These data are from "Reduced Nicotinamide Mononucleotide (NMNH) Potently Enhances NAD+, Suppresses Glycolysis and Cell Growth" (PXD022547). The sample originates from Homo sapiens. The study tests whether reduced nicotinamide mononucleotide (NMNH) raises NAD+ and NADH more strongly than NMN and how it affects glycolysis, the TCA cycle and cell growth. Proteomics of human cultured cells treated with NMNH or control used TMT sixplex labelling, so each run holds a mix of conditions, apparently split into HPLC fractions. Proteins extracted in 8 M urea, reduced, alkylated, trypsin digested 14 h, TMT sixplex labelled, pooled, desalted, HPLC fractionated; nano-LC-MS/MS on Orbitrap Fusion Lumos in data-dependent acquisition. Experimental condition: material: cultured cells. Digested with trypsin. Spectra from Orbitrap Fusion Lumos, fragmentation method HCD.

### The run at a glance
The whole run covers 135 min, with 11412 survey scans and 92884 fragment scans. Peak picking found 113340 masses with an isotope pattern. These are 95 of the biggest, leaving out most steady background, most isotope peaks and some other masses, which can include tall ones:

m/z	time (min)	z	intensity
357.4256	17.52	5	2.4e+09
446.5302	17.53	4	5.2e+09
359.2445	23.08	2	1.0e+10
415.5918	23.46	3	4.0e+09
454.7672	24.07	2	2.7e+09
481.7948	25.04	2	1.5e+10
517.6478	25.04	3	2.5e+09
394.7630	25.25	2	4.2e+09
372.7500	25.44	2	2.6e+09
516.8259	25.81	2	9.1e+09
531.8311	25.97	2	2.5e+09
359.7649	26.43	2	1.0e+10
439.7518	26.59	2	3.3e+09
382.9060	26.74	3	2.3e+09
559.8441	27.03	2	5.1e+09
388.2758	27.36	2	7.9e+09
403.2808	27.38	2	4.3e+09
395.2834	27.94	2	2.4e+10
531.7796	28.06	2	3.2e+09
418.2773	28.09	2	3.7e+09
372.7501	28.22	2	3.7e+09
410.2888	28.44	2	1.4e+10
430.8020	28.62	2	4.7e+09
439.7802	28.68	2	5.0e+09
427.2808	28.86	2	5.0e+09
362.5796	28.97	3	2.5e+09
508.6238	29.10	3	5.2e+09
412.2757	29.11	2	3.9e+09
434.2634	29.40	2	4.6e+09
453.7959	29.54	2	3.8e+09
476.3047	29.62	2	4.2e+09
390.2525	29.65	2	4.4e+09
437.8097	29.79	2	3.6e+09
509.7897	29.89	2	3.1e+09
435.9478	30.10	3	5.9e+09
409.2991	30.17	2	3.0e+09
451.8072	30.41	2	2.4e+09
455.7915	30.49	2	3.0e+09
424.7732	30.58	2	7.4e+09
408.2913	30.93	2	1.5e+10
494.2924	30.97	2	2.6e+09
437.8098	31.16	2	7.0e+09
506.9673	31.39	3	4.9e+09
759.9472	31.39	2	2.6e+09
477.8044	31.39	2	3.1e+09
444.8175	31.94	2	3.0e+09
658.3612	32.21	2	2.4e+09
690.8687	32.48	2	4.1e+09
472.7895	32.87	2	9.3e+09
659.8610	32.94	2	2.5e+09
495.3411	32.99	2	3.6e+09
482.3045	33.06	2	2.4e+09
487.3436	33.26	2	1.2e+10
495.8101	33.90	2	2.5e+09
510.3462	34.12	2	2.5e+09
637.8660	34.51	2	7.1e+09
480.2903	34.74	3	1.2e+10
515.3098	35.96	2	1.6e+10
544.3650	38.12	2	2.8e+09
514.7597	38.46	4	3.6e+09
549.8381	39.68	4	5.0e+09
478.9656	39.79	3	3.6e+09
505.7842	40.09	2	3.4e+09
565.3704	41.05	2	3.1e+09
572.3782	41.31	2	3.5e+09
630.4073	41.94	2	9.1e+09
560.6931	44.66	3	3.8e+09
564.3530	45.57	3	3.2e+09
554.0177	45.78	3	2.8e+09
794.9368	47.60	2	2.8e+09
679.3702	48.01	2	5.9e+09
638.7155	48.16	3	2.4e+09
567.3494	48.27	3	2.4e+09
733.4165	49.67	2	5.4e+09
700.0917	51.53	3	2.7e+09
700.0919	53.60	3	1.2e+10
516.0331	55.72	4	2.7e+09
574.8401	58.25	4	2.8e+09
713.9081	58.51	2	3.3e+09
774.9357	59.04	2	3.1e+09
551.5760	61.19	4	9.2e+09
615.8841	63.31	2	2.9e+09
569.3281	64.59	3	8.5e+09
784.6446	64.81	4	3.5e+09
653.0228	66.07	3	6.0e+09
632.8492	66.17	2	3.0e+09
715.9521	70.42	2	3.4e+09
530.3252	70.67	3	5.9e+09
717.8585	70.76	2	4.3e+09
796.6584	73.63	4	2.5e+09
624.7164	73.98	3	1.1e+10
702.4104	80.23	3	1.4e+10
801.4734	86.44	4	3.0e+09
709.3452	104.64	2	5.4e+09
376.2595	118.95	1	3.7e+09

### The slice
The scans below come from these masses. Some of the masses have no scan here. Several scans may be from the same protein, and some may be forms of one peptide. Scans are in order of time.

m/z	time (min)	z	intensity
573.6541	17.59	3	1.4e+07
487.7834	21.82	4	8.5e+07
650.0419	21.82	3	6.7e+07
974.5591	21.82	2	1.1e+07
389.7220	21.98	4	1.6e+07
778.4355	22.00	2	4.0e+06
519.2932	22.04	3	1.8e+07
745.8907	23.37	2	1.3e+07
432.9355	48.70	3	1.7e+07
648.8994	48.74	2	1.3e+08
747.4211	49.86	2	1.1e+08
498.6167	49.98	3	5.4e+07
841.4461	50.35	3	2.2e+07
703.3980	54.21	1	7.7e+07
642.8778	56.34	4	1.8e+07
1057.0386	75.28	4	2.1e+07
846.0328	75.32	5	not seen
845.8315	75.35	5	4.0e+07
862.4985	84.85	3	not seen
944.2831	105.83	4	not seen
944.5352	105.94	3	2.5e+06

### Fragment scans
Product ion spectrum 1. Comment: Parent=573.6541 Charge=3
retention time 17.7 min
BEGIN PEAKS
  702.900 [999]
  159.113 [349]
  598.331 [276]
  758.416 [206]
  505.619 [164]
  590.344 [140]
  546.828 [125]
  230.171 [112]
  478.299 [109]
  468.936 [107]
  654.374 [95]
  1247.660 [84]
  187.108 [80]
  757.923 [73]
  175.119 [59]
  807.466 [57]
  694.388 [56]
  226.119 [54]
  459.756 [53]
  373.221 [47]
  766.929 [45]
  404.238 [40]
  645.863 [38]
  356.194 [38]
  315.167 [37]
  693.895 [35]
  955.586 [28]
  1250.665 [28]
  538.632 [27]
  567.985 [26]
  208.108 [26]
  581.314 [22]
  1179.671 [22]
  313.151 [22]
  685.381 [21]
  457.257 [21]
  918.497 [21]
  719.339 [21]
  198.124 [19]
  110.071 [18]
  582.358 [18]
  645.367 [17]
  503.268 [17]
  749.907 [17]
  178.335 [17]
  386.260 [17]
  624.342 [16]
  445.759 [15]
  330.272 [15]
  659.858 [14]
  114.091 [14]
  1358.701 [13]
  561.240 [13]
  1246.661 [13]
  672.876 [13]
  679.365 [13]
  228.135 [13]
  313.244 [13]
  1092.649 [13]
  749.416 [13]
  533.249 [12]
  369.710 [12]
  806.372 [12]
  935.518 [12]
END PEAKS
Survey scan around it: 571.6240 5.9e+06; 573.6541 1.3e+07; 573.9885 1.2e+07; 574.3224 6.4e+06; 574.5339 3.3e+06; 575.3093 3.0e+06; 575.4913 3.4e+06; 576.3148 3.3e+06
Ions assigned:
y(1) +R: 175.119
y(3) +PT: 373.221
y(5) +PQ: 598.331
y(6) +K(+229.16): 955.586
y(6) 2+: 478.299
y(7) +H: 1092.649
y(7) 2+: 546.828
y(8) +S: 1179.671
y(8) 2+: 590.344
y(9) 2+ +Q: 654.374
y(10) 2+ +P: 702.900
y(10) 3+: 468.936
y(11) 2+ +Q: 766.929
b(2) +SV: 187.108
b(3) +Q: 315.167
y(3)-NH3: 356.194
y(9)-H2O 2+: 645.367
y(9)-NH3 2+: 645.863
y(10)-H2O 2+: 693.895
y(10)-NH3 2+: 694.388
y(11)-H2O 2+: 757.923
y(11)-NH3 2+: 758.416
a(2): 159.113
precursor-NH3 3+: 567.985
QP-CO internal: 198.124
QP internal: 226.119
VQ internal: 228.135
PQS internal: 313.151
SHK(+229.16) internal: 582.358
PQSHK(+229.16) internal: 807.466
H immonium: 110.071
whole tag: 230.171
Best candidate: SVQPQSHK(+229.16)PQPTR (prob. 99%)

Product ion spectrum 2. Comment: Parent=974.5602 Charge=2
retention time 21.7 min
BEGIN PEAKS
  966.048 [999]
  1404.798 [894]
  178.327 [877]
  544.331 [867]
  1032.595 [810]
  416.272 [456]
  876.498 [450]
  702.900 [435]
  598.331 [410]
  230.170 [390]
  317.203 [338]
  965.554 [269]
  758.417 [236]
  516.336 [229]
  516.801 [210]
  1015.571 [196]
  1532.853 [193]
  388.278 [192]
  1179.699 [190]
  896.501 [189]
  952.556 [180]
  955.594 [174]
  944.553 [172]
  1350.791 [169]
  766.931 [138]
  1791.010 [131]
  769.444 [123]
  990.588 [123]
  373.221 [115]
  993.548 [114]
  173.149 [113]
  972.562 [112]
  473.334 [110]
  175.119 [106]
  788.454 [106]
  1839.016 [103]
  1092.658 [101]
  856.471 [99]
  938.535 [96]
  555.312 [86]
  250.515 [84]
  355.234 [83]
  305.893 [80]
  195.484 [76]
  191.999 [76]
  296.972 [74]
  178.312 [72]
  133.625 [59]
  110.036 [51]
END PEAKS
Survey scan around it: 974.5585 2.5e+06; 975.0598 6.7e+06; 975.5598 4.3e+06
Relative to scan 1, this peptide measures about 229.17 Da heavier. Recurring here: scan 1's y(1), y(3), y(5), y(6), y(7), y(10) 2+ and y(11) 2+. Moved by the same mass: scan 1's b(2) to 416.272, b(3) to 544.331.
Ions assigned:
y(1) +R: 175.119
y(3) +PT: 373.221
y(5) +PQ: 598.331
y(6) +K(+229.16): 955.594
y(7) +H: 1092.658
y(10) +PQS: 1404.798
y(10) 2+: 702.900
y(11) +Q: 1532.853
y(11) 2+: 766.931
b(1) +(+229.16)-S: 317.203
b(2) +V: 416.272
b(3) +Q: 544.331
b(5) +PQ: 769.444
b(6) +S: 856.471
b(7) +H: 993.548
b(8) +K(+229.16): 1350.791
b(10) 2+ +PQ: 788.454
y(11)-NH3 2+: 758.417
a(2): 388.278
a(3): 516.336
precursor-H2O 2+: 965.554
precursor-NH3 2+: 966.048
whole tag: 230.170
Best candidate: (+229.16)-SVQPQSHK(+229.16)PQPTR (prob. 99%)

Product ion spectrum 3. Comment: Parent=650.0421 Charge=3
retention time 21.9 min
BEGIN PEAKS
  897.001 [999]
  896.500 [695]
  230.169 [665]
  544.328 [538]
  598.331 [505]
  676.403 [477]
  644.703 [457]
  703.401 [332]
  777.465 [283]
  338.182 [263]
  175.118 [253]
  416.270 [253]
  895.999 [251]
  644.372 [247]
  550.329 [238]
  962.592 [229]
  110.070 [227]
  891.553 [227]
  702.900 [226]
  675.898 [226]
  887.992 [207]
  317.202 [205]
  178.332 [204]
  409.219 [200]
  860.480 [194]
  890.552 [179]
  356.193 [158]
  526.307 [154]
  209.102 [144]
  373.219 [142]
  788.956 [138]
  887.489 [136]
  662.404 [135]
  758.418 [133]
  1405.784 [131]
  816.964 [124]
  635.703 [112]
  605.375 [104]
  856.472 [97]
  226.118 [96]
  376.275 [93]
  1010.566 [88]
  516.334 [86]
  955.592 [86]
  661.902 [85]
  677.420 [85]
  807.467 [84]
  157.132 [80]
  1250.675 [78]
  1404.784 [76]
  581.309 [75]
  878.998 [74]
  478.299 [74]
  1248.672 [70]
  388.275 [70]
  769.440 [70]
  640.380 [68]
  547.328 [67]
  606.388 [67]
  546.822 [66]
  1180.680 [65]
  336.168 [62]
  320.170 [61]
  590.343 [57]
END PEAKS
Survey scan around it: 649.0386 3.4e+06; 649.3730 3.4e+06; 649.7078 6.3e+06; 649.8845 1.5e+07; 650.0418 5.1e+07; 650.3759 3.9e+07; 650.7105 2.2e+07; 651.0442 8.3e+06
The same neutral mass as scan 2, at another charge and at about the same time. Recurring here: scan 2's b(5), b(6), y(1), y(3), y(5), y(6), y(10) and y(10) 2+.
Ions assigned:
y(1) +R: 175.118
y(3) +PT: 373.219
y(5) +PQ: 598.331
y(6) +K(+229.16): 955.592
y(6) 2+: 478.299
y(7) 2+ +H: 546.822
y(8) 2+ +S: 590.343
y(10) +PQ: 1404.784
y(10) 2+: 702.900
b(1) +(+229.16)-S: 317.202
b(2) +V: 416.270
b(3) +Q: 544.328
b(5) +PQ: 769.440
b(6) +S: 856.472
b(8) 2+ +HK(+229.16): 675.898
y(3)-NH3: 356.193
y(5)-NH3: 581.309
y(11)-NH3 2+: 758.418
b(12)-NH3 2+: 878.998
a(2): 388.275
a(3): 516.334
precursor-NH3 3+: 644.372
PQSHK(+229.16) internal: 807.467
H immonium: 110.070
whole tag: 230.169
y(7) 2+ iso1: 547.328
precursor-NH3 3+ iso1: 644.703
y(10) 2+ iso1: 703.401
y(10) iso1: 1405.784
Best candidate: (+229.16)-SVQPQSHK(+229.16)PQPTR (prob. 99%)

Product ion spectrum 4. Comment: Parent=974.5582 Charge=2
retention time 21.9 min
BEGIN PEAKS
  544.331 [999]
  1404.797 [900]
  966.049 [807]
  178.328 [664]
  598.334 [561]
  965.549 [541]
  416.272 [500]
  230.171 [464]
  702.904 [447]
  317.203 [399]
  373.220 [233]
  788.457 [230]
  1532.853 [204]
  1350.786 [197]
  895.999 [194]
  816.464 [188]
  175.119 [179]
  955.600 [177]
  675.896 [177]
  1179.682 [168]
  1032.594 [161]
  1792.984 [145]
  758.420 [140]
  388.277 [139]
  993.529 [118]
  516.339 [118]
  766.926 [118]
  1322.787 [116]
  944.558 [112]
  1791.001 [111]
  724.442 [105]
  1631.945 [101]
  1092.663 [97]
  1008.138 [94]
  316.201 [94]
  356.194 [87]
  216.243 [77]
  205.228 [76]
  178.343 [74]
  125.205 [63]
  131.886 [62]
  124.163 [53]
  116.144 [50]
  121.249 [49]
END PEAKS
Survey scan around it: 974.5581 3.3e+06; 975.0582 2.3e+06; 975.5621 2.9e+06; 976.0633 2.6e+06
The same neutral mass as scan 3, in a different charge state and at about the same time. Shared peaks include scan 3's b(3), b(8) 2+, y(1), y(3), y(5), y(6), y(10) and y(10) 2+.
Ions assigned:
y(1) +R: 175.119
y(3) +PT: 373.220
y(5) +PQ: 598.334
y(6) +K(+229.16): 955.600
y(8) +SH: 1179.682
y(10) +PQ: 1404.797
y(10) 2+: 702.904
y(11) +Q: 1532.853
y(11) 2+: 766.926
y(12) 2+ +V: 816.464
b(1) +(+229.16)-S: 317.203
b(2) +V: 416.272
b(3) +Q: 544.331
b(7): 993.529
b(8) +K(+229.16): 1350.786
b(8) 2+: 675.896
b(10) 2+ +PQ: 788.457
y(3)-NH3: 356.194
y(11)-NH3 2+: 758.420
a(2): 388.277
a(3): 516.339
precursor-H2O 2+: 965.549
precursor-NH3 2+: 966.049
whole tag: 230.171
Best candidate: (+229.16)-SVQPQSHK(+229.16)PQPTR (prob. 99%)

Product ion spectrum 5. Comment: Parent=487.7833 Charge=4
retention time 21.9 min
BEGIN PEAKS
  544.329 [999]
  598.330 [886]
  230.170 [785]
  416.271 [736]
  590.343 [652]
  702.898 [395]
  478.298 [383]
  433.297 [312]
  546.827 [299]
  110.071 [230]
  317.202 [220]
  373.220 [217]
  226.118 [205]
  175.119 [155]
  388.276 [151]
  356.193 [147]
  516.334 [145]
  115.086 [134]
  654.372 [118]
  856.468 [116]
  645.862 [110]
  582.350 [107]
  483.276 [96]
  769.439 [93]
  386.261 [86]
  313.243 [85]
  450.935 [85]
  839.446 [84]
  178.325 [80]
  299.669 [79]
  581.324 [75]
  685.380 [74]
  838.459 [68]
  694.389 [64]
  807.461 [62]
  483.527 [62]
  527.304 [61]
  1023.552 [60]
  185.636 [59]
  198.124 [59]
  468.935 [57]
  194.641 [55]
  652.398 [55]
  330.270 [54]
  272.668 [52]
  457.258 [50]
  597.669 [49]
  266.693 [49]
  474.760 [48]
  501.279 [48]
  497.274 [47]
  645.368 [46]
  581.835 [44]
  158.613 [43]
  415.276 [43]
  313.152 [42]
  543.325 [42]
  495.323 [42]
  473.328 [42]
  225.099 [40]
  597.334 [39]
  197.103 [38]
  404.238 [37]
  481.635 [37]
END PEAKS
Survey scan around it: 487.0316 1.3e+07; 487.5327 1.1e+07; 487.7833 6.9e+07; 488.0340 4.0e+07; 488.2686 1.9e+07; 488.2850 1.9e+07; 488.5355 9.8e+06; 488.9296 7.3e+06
Same neutral mass as scan 3, in a different charge state and at about the same time. Shared peaks include scan 3's b(6), y(1), y(3), y(5), y(6) 2+, y(7) 2+, y(8) 2+ and y(10) 2+.
Ions assigned:
y(1) +R: 175.119
y(3) +PT: 373.220
y(4) +Q: 501.279
y(5) +P: 598.330
y(5) 2+: 299.669
y(6) 2+ +K(+229.16): 478.298
y(7) 2+ +H: 546.827
y(8) 2+ +S: 590.343
y(9) 2+ +Q: 654.372
y(10) 2+ +P: 702.898
y(10) 3+: 468.935
b(1) +(+229.16)-S: 317.202
b(2) +V: 416.271
b(3) +Q: 544.329
b(5) +PQ: 769.439
b(6) +S: 856.468
b(7) 2+ +H: 497.274
b(8) 3+ +K(+229.16): 450.935
y(3)-NH3: 356.193
y(8)-NH3 2+: 581.835
y(9)-H2O 2+: 645.368
y(9)-NH3 2+: 645.862
y(10)-NH3 2+: 694.389
y(12)-H2O 2+: 807.461
b(3)-NH3: 527.304
b(6)-H2O: 838.459
b(6)-NH3: 839.446
a(2): 388.276
a(3): 516.334
precursor-NH3 4+: 483.527
SH-CO internal: 197.103
QP-CO internal: 198.124
SH internal: 225.099
QP internal: 226.118
PQS internal: 313.152
HK(+229.16) internal: 495.323
H immonium: 110.071
whole tag: 230.170
Best candidate: (+229.16)-SVQPQSHK(+229.16)PQPTR (prob. 99%)

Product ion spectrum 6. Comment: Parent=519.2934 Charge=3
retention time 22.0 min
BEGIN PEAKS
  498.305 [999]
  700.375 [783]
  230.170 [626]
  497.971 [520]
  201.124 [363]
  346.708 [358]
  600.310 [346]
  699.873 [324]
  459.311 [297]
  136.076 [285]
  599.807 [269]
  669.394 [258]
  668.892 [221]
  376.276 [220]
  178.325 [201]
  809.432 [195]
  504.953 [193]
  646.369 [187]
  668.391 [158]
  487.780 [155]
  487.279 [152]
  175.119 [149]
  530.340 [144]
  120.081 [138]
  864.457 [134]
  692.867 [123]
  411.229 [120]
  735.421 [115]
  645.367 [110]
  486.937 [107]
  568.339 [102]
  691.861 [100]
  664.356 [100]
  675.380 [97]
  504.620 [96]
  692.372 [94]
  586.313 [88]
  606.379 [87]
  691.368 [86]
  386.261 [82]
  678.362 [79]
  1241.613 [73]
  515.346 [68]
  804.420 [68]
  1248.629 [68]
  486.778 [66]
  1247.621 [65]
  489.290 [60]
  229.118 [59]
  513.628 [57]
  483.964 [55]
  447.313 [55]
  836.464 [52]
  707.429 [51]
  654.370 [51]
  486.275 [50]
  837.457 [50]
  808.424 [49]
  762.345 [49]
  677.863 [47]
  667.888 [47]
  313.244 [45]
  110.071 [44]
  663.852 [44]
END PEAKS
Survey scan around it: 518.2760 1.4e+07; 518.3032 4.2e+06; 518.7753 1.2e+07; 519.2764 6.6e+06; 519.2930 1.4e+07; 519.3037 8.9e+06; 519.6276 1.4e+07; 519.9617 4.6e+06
Ions assigned:
y(1) +K(+229.16): 376.276
y(3) 2+ +C(+57.02)R: 346.708
y(4) 2+ +E: 411.229
b(2) +TK(+229.16): 459.311
b(3) +F: 606.379
b(4) +E: 735.421
b(5) +E: 864.457
y(2)-NH3: 515.346
y(3)-NH3: 675.380
y(4)-NH3: 804.420
a(4): 707.429
a(5): 836.464
precursor-NH3 3+: 513.628
F immonium: 120.081
whole tag: 230.170
Best candidate: TK(+229.16)FEEC(+57.02)RK(+229.16) (prob. 98%)

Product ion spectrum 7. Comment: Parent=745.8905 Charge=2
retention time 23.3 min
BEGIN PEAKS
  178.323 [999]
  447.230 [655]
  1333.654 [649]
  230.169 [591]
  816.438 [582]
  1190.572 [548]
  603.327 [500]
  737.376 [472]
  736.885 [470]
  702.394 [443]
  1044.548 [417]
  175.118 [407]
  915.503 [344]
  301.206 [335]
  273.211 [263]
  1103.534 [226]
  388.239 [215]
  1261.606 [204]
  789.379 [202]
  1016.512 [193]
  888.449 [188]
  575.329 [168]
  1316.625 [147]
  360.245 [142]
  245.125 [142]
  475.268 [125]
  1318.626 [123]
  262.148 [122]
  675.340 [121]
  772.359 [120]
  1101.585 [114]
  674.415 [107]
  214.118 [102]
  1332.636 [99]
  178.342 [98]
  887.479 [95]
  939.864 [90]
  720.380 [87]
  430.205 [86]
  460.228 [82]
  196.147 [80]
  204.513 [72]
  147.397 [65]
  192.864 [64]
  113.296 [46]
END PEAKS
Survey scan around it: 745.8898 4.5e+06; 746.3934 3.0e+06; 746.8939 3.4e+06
Ions assigned:
y(1) +R: 175.118
y(2) +S: 262.148
y(4) +GQ: 447.230
y(6) +VE: 675.340
y(7) +N: 789.379
y(8) +V: 888.449
y(9) +Q: 1016.512
y(10) +S: 1103.534
y(11) +S: 1190.572
b(1) +(+229.16)-A: 301.206
b(2) +S: 388.239
b(3) +S: 475.268
b(4) +Q: 603.327
b(5) +V: 702.394
b(6) +N: 816.438
b(7) +V: 915.503
b(8) +E: 1044.548
y(2)-NH3: 245.125
y(4)-NH3: 430.205
y(7)-NH3: 772.359
a(1): 273.211
a(2): 360.245
a(4): 575.329
precursor-H2O 2+: 736.885
precursor-NH3 2+: 737.376
VN internal: 214.118
whole tag: 230.169
Best candidate: (+229.16)-ASSQVNVEGQSR (prob. 99%)

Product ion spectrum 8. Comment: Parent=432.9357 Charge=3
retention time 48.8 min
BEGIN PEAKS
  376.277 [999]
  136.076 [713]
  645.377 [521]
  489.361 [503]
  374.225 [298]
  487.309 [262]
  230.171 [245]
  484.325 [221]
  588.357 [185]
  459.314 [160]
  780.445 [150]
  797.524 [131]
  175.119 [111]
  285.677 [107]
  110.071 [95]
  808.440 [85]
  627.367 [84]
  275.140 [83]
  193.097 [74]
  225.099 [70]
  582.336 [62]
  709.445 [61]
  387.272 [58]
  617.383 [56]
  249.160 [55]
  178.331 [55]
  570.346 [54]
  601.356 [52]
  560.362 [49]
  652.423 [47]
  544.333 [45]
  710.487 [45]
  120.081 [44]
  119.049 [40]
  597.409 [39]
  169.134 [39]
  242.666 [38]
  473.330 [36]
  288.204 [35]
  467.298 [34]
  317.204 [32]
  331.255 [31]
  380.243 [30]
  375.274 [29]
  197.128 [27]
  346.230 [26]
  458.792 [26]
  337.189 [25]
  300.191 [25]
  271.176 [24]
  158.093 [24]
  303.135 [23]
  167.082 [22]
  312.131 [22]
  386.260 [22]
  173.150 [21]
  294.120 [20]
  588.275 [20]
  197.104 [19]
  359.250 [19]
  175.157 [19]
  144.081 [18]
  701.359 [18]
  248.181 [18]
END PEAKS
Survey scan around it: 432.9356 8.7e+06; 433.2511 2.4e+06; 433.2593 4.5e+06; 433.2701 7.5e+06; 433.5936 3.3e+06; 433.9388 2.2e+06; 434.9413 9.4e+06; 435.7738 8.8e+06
Ions assigned:
y(1) +K(+229.16): 376.277
y(2) +I: 489.361
y(3) +Y: 652.423
y(4) +G: 709.445
b(1) +(+229.16)-S: 317.204
b(2) +G: 374.225
b(3) +L: 487.309
b(4) +T: 588.357
b(5) +G: 645.377
b(6) +Y: 808.440
y(1)-NH3: 359.250
b(4)-H2O: 570.346
b(5)-H2O: 627.367
a(2): 346.230
a(3): 459.314
a(4): 560.362
a(5): 617.383
a(6): 780.445
Y immonium: 136.076
whole tag: 230.171
Best candidate: (+229.16)-SGLTGYIK(+229.16) (prob. 99%)

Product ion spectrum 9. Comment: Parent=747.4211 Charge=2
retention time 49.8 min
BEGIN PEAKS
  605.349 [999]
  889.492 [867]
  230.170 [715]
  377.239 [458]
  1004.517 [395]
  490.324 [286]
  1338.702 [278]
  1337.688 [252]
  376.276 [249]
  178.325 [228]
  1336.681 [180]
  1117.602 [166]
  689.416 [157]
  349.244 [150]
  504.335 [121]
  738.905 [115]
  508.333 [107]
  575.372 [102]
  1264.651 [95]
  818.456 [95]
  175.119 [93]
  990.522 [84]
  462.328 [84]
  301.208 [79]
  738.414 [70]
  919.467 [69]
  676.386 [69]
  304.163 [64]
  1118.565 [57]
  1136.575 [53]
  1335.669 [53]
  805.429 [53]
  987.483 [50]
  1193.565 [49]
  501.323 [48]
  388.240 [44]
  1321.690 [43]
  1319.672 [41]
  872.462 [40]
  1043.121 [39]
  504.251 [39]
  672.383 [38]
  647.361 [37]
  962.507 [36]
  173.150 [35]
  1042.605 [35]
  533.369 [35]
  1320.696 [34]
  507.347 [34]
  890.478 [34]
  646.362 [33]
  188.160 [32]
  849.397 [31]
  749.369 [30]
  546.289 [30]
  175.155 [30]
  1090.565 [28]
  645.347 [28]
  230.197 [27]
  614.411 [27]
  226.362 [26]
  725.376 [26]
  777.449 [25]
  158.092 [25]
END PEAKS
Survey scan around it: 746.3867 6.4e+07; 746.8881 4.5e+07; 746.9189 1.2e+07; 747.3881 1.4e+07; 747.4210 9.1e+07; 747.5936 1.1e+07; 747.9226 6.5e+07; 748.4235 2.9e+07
Ions assigned:
y(1) +K(+229.16): 376.276
y(2) +Q: 504.335
y(3) +A: 575.372
y(4) +N: 689.416
y(5) +E: 818.456
y(6) +A: 889.492
y(7) +N(+0.98): 1004.517
y(8) +L: 1117.602
b(1) +(+229.16)-F: 377.239
b(2) +L: 490.324
b(3) +N(+0.98): 605.349
b(4) +A: 676.386
b(5) +E: 805.429
b(6) +N: 919.467
b(8) +AQ: 1118.565
y(4)-NH3: 672.383
y(6)-NH3: 872.462
y(7)-NH3: 987.483
a(1): 349.244
a(2): 462.328
a(8): 1090.565
precursor-H2O 2+: 738.414
precursor-NH3 2+: 738.905
whole tag: 230.170
Best candidate: (+229.16)-FLN(+0.98)AENAQK(+229.16) (prob. 99%)

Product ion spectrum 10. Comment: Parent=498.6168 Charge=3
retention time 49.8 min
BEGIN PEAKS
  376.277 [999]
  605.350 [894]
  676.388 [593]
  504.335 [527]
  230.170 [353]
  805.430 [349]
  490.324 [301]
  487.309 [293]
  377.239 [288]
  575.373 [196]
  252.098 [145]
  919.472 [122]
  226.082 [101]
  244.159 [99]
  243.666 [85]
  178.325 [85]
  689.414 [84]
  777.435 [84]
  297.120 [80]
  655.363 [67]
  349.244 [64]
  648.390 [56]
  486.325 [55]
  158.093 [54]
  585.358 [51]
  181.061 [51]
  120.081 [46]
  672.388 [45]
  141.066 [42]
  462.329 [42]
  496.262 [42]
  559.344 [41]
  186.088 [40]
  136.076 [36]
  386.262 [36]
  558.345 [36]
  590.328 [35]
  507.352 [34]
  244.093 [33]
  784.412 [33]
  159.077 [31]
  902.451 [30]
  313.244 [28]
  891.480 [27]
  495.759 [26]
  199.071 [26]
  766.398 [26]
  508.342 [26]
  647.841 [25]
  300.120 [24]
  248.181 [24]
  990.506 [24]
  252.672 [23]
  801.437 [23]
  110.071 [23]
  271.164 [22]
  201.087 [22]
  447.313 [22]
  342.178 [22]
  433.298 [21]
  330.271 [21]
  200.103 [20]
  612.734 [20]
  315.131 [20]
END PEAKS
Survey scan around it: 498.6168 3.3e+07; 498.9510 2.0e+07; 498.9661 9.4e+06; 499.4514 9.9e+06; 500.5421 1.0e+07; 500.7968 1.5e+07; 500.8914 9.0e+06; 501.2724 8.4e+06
Same neutral mass as scan 9, in a different charge state and at about the same time. Recurring here: scan 9's b(3), b(4), b(5), b(6), y(1), y(2), y(3) and y(4).
Ions assigned:
y(1) +K(+229.16): 376.277
y(2) +Q: 504.335
y(2) 2+: 252.672
y(3) +A: 575.373
y(4) +N: 689.414
b(1) +(+229.16)-F: 377.239
b(2) +L: 490.324
b(3) +N(+0.98): 605.350
b(4) +A: 676.388
b(5) +E: 805.430
b(6) +N: 919.472
b(7) +A: 990.506
y(2)-H2O: 486.325
y(2)-NH3: 487.309
y(2)-NH3 2+: 244.159
y(3)-NH3: 558.345
y(4)-NH3: 672.388
y(5)-NH3: 801.437
b(6)-NH3: 902.451
a(1): 349.244
a(2): 462.329
a(4): 648.390
a(5): 777.435
a(6): 891.480
NA-CO internal: 158.093
NA internal: 186.088
AQ internal: 200.103
AE internal: 201.087
EN-H2O internal: 226.082
EN internal: 244.093
AEN-H2O internal: 297.120
AEN internal: 315.131
F immonium: 120.081
whole tag: 230.170
Best candidate: (+229.16)-FLN(+0.98)AENAQK(+229.16) (prob. 99%)

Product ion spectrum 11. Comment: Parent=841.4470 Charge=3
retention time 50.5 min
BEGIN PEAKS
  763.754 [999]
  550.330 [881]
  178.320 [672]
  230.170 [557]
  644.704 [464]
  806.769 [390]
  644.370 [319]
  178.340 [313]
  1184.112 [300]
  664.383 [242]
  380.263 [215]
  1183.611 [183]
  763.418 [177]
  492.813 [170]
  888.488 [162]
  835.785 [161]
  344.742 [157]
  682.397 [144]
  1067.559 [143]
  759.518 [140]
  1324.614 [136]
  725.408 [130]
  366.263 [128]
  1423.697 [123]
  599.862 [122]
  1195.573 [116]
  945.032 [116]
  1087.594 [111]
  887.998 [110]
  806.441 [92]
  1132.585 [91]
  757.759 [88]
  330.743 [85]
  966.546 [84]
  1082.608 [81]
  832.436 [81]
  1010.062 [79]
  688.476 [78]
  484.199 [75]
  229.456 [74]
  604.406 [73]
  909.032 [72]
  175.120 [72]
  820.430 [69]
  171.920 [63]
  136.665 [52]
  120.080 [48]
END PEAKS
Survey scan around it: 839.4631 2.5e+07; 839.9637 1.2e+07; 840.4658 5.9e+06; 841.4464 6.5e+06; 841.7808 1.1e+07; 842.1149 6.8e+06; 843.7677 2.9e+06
Ions assigned:
y(8): 1195.573
y(9) +E: 1324.614
y(10) +V: 1423.697
b(2) +(+229.16)-TK(+229.16): 688.476
b(2) 2+: 344.742
b(3) +A: 759.518
b(3) 2+: 380.263
b(5) 2+ +PQ: 492.813
b(6) 2+ +D: 550.330
b(7) 2+ +V: 599.862
b(8) 2+ +E: 664.383
b(6)-NH3: 1082.608
precursor-NH3 3+: 835.785
whole tag: 230.170
Best candidate: (+229.16)-TK(+229.16)APQDVEMK(+229.16)DLEDES (prob. 90%)

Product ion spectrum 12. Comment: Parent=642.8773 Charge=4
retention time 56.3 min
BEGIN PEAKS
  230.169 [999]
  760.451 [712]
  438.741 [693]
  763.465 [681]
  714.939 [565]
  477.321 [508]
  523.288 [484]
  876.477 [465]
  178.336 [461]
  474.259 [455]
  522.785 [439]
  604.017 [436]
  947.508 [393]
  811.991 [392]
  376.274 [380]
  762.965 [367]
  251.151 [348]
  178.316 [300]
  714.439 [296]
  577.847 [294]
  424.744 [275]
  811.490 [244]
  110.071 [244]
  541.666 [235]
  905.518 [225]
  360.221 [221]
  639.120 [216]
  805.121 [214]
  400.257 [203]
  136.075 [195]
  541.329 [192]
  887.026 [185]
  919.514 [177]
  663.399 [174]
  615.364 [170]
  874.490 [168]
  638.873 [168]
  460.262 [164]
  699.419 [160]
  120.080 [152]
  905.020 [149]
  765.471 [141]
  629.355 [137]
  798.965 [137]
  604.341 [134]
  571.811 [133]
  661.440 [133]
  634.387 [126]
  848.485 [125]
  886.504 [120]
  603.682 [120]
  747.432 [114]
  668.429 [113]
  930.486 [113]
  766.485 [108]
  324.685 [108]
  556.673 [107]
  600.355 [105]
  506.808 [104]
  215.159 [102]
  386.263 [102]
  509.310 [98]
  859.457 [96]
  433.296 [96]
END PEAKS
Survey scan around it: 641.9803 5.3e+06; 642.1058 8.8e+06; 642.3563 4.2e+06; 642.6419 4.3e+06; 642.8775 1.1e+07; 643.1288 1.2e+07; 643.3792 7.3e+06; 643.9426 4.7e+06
Ions assigned:
y(1) +K(+229.16): 376.274
y(2) +T: 477.321
y(3) +W: 663.399
y(4) +P: 760.451
y(5) +N: 874.490
y(8) 2+ +PK(+229.16)V: 714.439
y(9) 2+ +P: 762.965
y(10) 2+ +P: 811.490
y(10) 3+: 541.329
b(2) 2+ +(+229.16)-RD: 251.151
b(3) 2+ +F: 324.685
b(4) +V: 747.432
b(5) +E: 876.477
b(5) 2+: 438.741
b(6) +A: 947.508
b(6) 2+: 474.259
b(7) 2+ +P: 522.785
b(12) 2+: 905.020
b(12) 3+: 603.682
b(6)-NH3: 930.486
a(6): 919.514
PK(+229.16)VN internal: 668.429
F immonium: 120.080
whole tag: 230.169
b(7) 2+ iso1: 523.288
y(10) 3+ iso1: 541.666
y(10) 2+ iso1: 811.991
b(12) 2+ iso1: 905.518
Best candidate: (+229.16)-RDFVEAPPPK(+229.16)VNPWTK(+229.16) (prob. 99%)

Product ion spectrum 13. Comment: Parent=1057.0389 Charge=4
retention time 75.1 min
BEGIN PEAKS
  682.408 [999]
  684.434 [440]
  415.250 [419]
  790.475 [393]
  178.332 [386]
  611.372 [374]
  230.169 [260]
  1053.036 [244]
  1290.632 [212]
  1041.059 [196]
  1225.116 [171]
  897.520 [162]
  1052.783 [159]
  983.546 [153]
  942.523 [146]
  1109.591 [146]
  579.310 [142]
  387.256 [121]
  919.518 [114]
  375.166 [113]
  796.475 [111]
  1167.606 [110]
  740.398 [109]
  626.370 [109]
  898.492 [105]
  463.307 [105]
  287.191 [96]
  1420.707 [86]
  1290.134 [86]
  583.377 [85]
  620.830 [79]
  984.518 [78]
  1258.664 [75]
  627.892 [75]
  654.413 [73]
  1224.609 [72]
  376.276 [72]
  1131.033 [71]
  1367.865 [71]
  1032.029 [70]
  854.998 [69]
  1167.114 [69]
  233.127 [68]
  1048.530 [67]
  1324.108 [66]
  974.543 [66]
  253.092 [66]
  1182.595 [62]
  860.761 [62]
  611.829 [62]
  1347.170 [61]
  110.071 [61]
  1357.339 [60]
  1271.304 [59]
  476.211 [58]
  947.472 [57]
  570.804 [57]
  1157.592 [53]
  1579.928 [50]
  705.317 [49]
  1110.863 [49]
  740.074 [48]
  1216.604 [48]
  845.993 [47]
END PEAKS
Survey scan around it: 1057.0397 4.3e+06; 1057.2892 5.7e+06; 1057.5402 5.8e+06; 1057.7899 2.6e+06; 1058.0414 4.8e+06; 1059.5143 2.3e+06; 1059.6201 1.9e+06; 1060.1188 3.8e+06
Ions assigned:
y(1) +K(+229.16): 376.276
y(2) +S: 463.307
y(3) +Y: 626.370
y(5) +GL: 796.475
y(6) +T: 897.520
y(7) 2+ +K(+229.16): 627.892
y(8) +L: 1367.865
y(8) 2+: 684.434
y(10) 2+ +PD: 790.475
y(11) 2+ +E: 854.998
y(12) 2+ +E: 919.518
y(13) 2+ +Q: 983.546
y(14) 2+ +D: 1041.059
y(15) 2+ +H: 1109.591
y(17) 2+ +DD: 1224.609
y(18) 2+ +M: 1290.134
b(1) +(+229.16)-G: 287.191
b(2) +Q: 415.250
b(4) +PV: 611.372
b(5) +A: 682.408
b(7) +PY: 942.523
b(10) +NTT: 1258.664
y(11)-H2O 2+: 845.993
y(13)-H2O 2+: 974.543
a(2): 387.256
a(4): 583.377
a(5): 654.413
precursor-NH3 4+: 1052.783
DH internal: 253.092
PYN internal: 375.166
PYNT internal: 476.211
PYNTTQ internal: 705.317
H immonium: 110.071
whole tag: 230.169
precursor-NH3 4+ iso1: 1053.036
y(17) 2+ iso1: 1225.116
y(18) 2+ iso1: 1290.632
Best candidate: (+229.16)-GQPVAPYNTTQFLMDDHDQEEPDLK(+229.16)TGLYSK(+229.16) (prob. 99%)

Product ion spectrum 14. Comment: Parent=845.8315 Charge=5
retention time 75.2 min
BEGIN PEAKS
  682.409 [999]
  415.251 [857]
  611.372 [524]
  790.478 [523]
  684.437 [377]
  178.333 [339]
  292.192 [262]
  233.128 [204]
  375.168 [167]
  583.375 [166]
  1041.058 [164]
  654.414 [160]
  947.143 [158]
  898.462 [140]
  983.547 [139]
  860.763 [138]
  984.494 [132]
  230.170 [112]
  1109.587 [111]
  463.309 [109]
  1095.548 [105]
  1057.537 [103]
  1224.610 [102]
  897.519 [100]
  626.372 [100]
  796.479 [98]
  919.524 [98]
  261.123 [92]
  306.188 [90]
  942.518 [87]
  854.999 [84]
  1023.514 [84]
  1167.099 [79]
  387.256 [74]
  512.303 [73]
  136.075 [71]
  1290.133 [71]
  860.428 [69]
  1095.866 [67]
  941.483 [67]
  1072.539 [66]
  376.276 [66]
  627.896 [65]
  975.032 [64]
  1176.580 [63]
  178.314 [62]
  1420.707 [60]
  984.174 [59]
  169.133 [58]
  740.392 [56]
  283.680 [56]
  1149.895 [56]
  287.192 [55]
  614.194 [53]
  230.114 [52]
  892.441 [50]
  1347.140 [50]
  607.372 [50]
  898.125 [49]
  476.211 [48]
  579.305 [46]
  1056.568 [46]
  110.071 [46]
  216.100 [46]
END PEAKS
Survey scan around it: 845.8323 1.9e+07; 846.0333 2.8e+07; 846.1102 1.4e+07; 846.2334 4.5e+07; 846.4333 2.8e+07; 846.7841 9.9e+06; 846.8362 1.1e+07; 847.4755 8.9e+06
Same neutral mass as scan 13, at another charge and at about the same time. The peaks in common include that scan's y(10) 2+, y(11) 2+, y(12) 2+, y(13) 2+, y(14) 2+, y(15) 2+, y(17) 2+ and y(18) 2+.
Ions assigned:
y(1) +K(+229.16): 376.276
y(2) +S: 463.309
y(3) +Y: 626.372
y(5) +GL: 796.479
y(6) +T: 897.519
y(7) 2+ +K(+229.16): 627.896
y(8) 2+ +L: 684.437
y(10) 2+ +PD: 790.478
y(11) 2+ +E: 854.999
y(12) 2+ +E: 919.524
y(13) 2+ +Q: 983.547
y(14) 2+ +D: 1041.058
y(15) 2+ +H: 1109.587
y(16) 2+ +D: 1167.099
y(17) 2+ +D: 1224.610
y(18) 2+ +M: 1290.133
y(18) 3+: 860.428
y(19) 3+ +L: 898.125
y(20) 3+ +F: 947.143
y(22) 3+ +TQ: 1023.514
b(1) +(+229.16)-G: 287.192
b(2) +Q: 415.251
b(3) +P: 512.303
b(4) +V: 611.372
b(5) +A: 682.409
b(7) +PY: 942.518
b(8) +N: 1056.568
y(13)-NH3 2+: 975.032
a(2): 387.256
a(4): 583.375
a(5): 654.414
NT internal: 216.100
TQ internal: 230.114
PY-CO internal: 233.128
PY internal: 261.123
PYN internal: 375.168
PYNT internal: 476.211
H immonium: 110.071
Y immonium: 136.075
whole tag: 230.170
y(18) 3+ iso1: 860.763
y(19) 3+ iso1: 898.462
Best candidate: (+229.16)-GQPVAPYNTTQFLMDDHDQEEPDLK(+229.16)TGLYSK(+229.16) (prob. 99%)

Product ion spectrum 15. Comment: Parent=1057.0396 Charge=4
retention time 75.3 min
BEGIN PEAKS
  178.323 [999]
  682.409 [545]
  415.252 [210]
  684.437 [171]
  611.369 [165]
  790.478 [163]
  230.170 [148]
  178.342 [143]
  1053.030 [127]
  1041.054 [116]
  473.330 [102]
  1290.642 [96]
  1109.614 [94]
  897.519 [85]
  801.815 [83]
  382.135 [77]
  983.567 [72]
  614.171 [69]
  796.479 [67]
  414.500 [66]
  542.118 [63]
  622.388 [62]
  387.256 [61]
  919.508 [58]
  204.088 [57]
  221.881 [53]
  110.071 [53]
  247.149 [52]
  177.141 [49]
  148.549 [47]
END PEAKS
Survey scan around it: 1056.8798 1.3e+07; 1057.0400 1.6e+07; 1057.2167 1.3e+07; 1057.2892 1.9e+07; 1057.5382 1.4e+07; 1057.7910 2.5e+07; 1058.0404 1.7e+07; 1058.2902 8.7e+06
The same precursor as scan 13 and at about the same time. Shared peaks include scan 13's y(5), y(6), y(8) 2+, y(10) 2+, y(12) 2+, y(13) 2+, y(14) 2+ and y(15) 2+.
Ions assigned:
y(5): 796.479
y(6) +T: 897.519
y(8) 2+ +LK(+229.16): 684.437
y(10) 2+ +PD: 790.478
y(12) 2+ +EE: 919.508
y(13) 2+ +Q: 983.567
y(14) 2+ +D: 1041.054
y(15) 2+ +H: 1109.614
b(2) +(+229.16)-GQ: 415.252
b(4) +PV: 611.369
b(5) +A: 682.409
a(2): 387.256
H immonium: 110.071
whole tag: 230.170
Best candidate: (+229.16)-GQPVAPYNTTQFLMDDHDQEEPDLK(+229.16)TGLYSK(+229.16) (prob. 90%)

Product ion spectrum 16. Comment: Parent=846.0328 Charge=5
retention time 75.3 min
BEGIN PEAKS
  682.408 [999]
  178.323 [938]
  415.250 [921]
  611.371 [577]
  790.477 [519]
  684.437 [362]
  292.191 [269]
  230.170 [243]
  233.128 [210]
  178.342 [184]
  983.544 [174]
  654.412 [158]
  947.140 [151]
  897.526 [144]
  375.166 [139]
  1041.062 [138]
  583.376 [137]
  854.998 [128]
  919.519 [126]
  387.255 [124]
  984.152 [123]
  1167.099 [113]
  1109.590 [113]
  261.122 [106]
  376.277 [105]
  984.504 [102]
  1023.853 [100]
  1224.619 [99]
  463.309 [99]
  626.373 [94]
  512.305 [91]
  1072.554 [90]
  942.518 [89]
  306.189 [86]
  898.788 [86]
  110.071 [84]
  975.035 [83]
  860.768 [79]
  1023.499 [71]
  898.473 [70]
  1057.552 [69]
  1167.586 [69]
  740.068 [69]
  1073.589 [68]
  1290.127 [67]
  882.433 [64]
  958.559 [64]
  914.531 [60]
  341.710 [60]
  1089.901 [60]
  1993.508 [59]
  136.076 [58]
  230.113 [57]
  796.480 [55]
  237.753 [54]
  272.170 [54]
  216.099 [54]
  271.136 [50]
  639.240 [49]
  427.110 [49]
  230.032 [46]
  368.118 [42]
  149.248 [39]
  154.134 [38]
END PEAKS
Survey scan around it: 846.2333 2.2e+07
Ions assigned:
y(1) +K(+229.16): 376.277
y(2) +S: 463.309
y(3) +Y: 626.373
y(5) +GL: 796.480
y(6) +T: 897.526
y(8) 2+ +LK(+229.16): 684.437
y(10) 2+ +PD: 790.477
y(11) 2+ +E: 854.998
y(12) 2+ +E: 919.519
y(13) 2+ +Q: 983.544
y(14) 2+ +D: 1041.062
y(15) 2+ +H: 1109.590
y(15) 3+: 740.068
y(16) 2+ +D: 1167.099
y(17) 2+ +D: 1224.619
y(18) 2+ +M: 1290.127
y(20) 3+ +FL: 947.140
y(22) 3+ +TQ: 1023.499
b(2) +(+229.16)-GQ: 415.250
b(3) +P: 512.305
b(4) +V: 611.371
b(5) +A: 682.408
b(7) +PY: 942.518
y(13)-NH3 2+: 975.035
a(2): 387.255
a(4): 583.376
a(5): 654.412
a(7): 914.531
NT internal: 216.099
TQ internal: 230.113
PY-CO internal: 233.128
PY internal: 261.122
DDH internal: 368.118
PYN internal: 375.166
H immonium: 110.071
Y immonium: 136.076
whole tag: 230.170
Best candidate: (+229.16)-GQPVAPYNTTQFLMDDHDQEEPDLK(+229.16)TGLYSK(+229.16) with an M+1 precursor (prob. 80%) / (+229.16)-GQPVAPYN(+0.98)TTQFLMDDHDQEEPDLK(+229.16)TGLYSK(+229.16) (prob. 20%)

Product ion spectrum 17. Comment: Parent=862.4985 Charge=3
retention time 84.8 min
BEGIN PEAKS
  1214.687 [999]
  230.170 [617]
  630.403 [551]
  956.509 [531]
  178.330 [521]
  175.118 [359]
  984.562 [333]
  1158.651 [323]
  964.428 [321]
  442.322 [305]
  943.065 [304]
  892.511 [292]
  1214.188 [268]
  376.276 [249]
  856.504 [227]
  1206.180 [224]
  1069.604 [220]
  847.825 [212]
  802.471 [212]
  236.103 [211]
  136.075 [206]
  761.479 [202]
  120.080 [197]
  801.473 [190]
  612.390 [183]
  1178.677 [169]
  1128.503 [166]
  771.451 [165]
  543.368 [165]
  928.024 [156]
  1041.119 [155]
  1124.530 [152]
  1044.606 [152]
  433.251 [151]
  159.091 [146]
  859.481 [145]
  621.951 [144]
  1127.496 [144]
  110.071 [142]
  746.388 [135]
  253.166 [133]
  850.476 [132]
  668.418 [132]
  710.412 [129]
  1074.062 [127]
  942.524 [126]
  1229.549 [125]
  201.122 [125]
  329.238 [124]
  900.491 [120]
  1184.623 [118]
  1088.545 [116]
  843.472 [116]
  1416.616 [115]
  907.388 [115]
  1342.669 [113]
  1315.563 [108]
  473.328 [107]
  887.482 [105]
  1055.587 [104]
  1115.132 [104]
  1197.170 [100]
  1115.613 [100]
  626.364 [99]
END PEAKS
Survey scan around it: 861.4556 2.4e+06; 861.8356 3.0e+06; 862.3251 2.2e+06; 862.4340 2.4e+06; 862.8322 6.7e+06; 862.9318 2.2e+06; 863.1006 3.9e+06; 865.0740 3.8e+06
Ions assigned:
y(1) +R: 175.118
y(7): 802.471
y(9) +LE: 1044.606
y(12) 2+ +AEK(+229.16): 801.473
y(15) 2+ +GLL: 943.065
y(19) 2+: 1115.132
y(20) 2+ +S: 1158.651
b(10): 984.562
b(11) +A: 1055.587
b(12) +E: 1184.623
b(13) 2+ +K(+229.16): 771.451
b(15) 2+ +LE: 892.511
b(16) 2+ +A: 928.024
b(18) 2+ +LI: 1041.119
b(21) 2+ +TQT: 1206.180
b(2)-NH3: 253.166
b(21)-H2O 2+: 1197.170
precursor-H2O 3+: 856.504
whole tag: 230.170
Best candidate: LRSGGTEGLLAEK(+229.16)LEALITQTR (prob. 99%)

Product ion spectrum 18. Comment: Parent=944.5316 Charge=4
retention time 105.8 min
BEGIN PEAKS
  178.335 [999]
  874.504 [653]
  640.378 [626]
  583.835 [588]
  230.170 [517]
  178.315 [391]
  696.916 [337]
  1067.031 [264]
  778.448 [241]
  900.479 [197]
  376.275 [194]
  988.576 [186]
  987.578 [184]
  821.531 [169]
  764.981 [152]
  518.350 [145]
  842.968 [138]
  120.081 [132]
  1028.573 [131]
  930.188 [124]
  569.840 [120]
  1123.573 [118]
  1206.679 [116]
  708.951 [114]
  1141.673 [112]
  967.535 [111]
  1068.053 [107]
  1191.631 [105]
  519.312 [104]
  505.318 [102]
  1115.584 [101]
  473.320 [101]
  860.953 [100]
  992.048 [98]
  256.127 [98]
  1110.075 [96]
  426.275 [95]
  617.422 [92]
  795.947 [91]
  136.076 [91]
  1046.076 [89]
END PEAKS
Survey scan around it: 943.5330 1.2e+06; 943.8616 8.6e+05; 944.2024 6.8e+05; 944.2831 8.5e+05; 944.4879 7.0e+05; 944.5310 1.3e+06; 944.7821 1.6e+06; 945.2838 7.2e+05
Ions assigned:
y(1) +K(+229.16): 376.275
y(3) +AA: 518.350
y(4) +V: 617.422
y(6) +PC(+57.02): 874.504
y(7) +L: 987.578
y(10) 2+ +IAK(+229.16): 764.981
y(11) 2+ +L: 821.531
y(17) 2+: 1191.631
b(3) 2+ +(+229.16)-TK(+229.16)Y: 426.275
b(4) 2+ +W: 519.312
b(5) 2+ +E: 583.835
b(6) 2+ +L: 640.378
b(7) 2+ +I: 696.916
b(8) 2+ +Y: 778.448
b(9) 2+ +E: 842.968
b(10) 2+ +D: 900.479
b(13) 2+ +SMD: 1067.031
b(14) 2+ +L: 1123.573
b(18) 3+: 967.535
Y immonium: 136.076
whole tag: 230.170
y(7) iso1: 988.576
Best candidate: (+229.16)-TK(+229.16)YWELIYEDSMDLIAK(+229.16)LPC(+57.02)VAAK(+229.16) with an M+1 precursor (prob. 99%)

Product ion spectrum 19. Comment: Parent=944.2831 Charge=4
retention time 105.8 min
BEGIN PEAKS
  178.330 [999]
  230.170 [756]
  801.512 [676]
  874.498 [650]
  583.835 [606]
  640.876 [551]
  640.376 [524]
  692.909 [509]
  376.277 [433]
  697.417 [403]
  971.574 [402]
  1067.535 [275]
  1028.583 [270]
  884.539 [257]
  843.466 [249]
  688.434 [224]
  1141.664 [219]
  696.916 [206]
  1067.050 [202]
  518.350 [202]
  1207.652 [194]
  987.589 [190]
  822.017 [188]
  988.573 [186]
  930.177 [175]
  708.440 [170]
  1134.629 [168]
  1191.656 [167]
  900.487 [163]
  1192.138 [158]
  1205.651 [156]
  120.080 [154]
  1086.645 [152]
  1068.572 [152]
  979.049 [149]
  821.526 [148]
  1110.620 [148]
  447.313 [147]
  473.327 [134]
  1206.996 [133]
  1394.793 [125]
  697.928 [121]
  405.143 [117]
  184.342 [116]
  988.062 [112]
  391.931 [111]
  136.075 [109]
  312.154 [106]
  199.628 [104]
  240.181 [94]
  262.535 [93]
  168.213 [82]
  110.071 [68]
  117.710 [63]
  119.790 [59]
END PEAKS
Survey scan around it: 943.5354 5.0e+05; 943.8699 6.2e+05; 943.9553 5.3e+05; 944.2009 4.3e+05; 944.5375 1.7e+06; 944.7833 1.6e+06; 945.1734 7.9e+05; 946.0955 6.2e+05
Ions assigned:
y(1) +K(+229.16): 376.277
y(2) +A: 447.313
y(3) +A: 518.350
y(6) +PC(+57.02)V: 874.498
y(7) +L: 987.589
y(9) 2+ +AK(+229.16): 708.440
y(11) 2+ +LI: 821.526
y(14) 2+ +SMD: 988.062
y(17) 2+ +YED: 1191.656
b(5) 2+: 583.835
b(6) 2+ +L: 640.376
b(7) 2+ +I: 696.916
b(10) 2+ +YED: 900.487
b(13) 2+ +SMD: 1067.050
Y immonium: 136.075
whole tag: 230.170
b(6) 2+ iso1: 640.876
Best candidate: (+229.16)-TK(+229.16)YWELIYEDSMDLIAK(+229.16)LPC(+57.02)VAAK(+229.16) (prob. 90%)

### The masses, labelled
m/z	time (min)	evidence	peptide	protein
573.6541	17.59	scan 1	SVQPQSHK(+229.16)PQPTR	LARP1
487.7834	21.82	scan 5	(+229.16)-SVQPQSHK(+229.16)PQPTR	LARP1
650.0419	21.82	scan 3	(+229.16)-SVQPQSHK(+229.16)PQPTR	LARP1
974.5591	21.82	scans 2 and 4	(+229.16)-SVQPQSHK(+229.16)PQPTR	LARP1
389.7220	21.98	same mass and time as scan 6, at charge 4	TK(+229.16)FEEC(+57.02)RK(+229.16)	RANBP1
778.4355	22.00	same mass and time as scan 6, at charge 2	TK(+229.16)FEEC(+57.02)RK(+229.16)	RANBP1
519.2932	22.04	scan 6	TK(+229.16)FEEC(+57.02)RK(+229.16)	RANBP1
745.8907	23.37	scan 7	(+229.16)-ASSQVNVEGQSR	RGS10
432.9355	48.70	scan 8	(+229.16)-SGLTGYIK(+229.16)	SRP68
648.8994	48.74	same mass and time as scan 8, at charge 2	(+229.16)-SGLTGYIK(+229.16)	SRP68
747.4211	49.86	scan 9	(+229.16)-FLN(+0.98)AENAQK(+229.16)	RANBP1
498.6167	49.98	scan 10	(+229.16)-FLN(+0.98)AENAQK(+229.16)	RANBP1
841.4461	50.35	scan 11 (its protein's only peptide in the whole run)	(+229.16)-TK(+229.16)APQDVEMK(+229.16)DLEDES	C11orf98 (rests on one peptide)
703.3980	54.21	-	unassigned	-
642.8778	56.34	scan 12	(+229.16)-RDFVEAPPPK(+229.16)VNPWTK(+229.16)	LARP1
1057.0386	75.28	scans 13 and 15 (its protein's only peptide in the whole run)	(+229.16)-GQPVAPYNTTQFLMDDHDQEEPDLK(+229.16)TGLYSK(+229.16)	HEXIM1 (rests on one peptide)
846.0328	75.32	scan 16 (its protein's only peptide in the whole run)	(+229.16)-GQPVAPYNTTQFLMDDHDQEEPDLK(+229.16)TGLYSK(+229.16) with an M+1 precursor (uncertain)	HEXIM1 (rests on one peptide)
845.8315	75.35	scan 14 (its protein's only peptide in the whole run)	(+229.16)-GQPVAPYNTTQFLMDDHDQEEPDLK(+229.16)TGLYSK(+229.16)	HEXIM1 (rests on one peptide)
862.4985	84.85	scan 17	LRSGGTEGLLAEK(+229.16)LEALITQTR	SRP68
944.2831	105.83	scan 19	(+229.16)-TK(+229.16)YWELIYEDSMDLIAK(+229.16)LPC(+57.02)VAAK(+229.16)	CS
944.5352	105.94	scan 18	(+229.16)-TK(+229.16)YWELIYEDSMDLIAK(+229.16)LPC(+57.02)VAAK(+229.16) with an M+1 precursor	CS

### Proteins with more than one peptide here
- Scans 1, 2, 3, 4, 5 and 12: 2 peptides of La-related protein 1 (LARP1, Q6PKG0). These scans cover residues 114-129 and 186-198 of its 1096 residues.
- Scans 6, 9 and 10: 2 peptides of Ran-specific GTPase-activating protein (RANBP1, P43487). These scans cover residues 142-150 and 153-160 of its 201 residues.
- Scans 8 and 17: 2 peptides of Signal recognition particle subunit SRP68 (SRP68, Q9UHB9). These scans cover residues 265-286 and 613-620 of its 627 residues.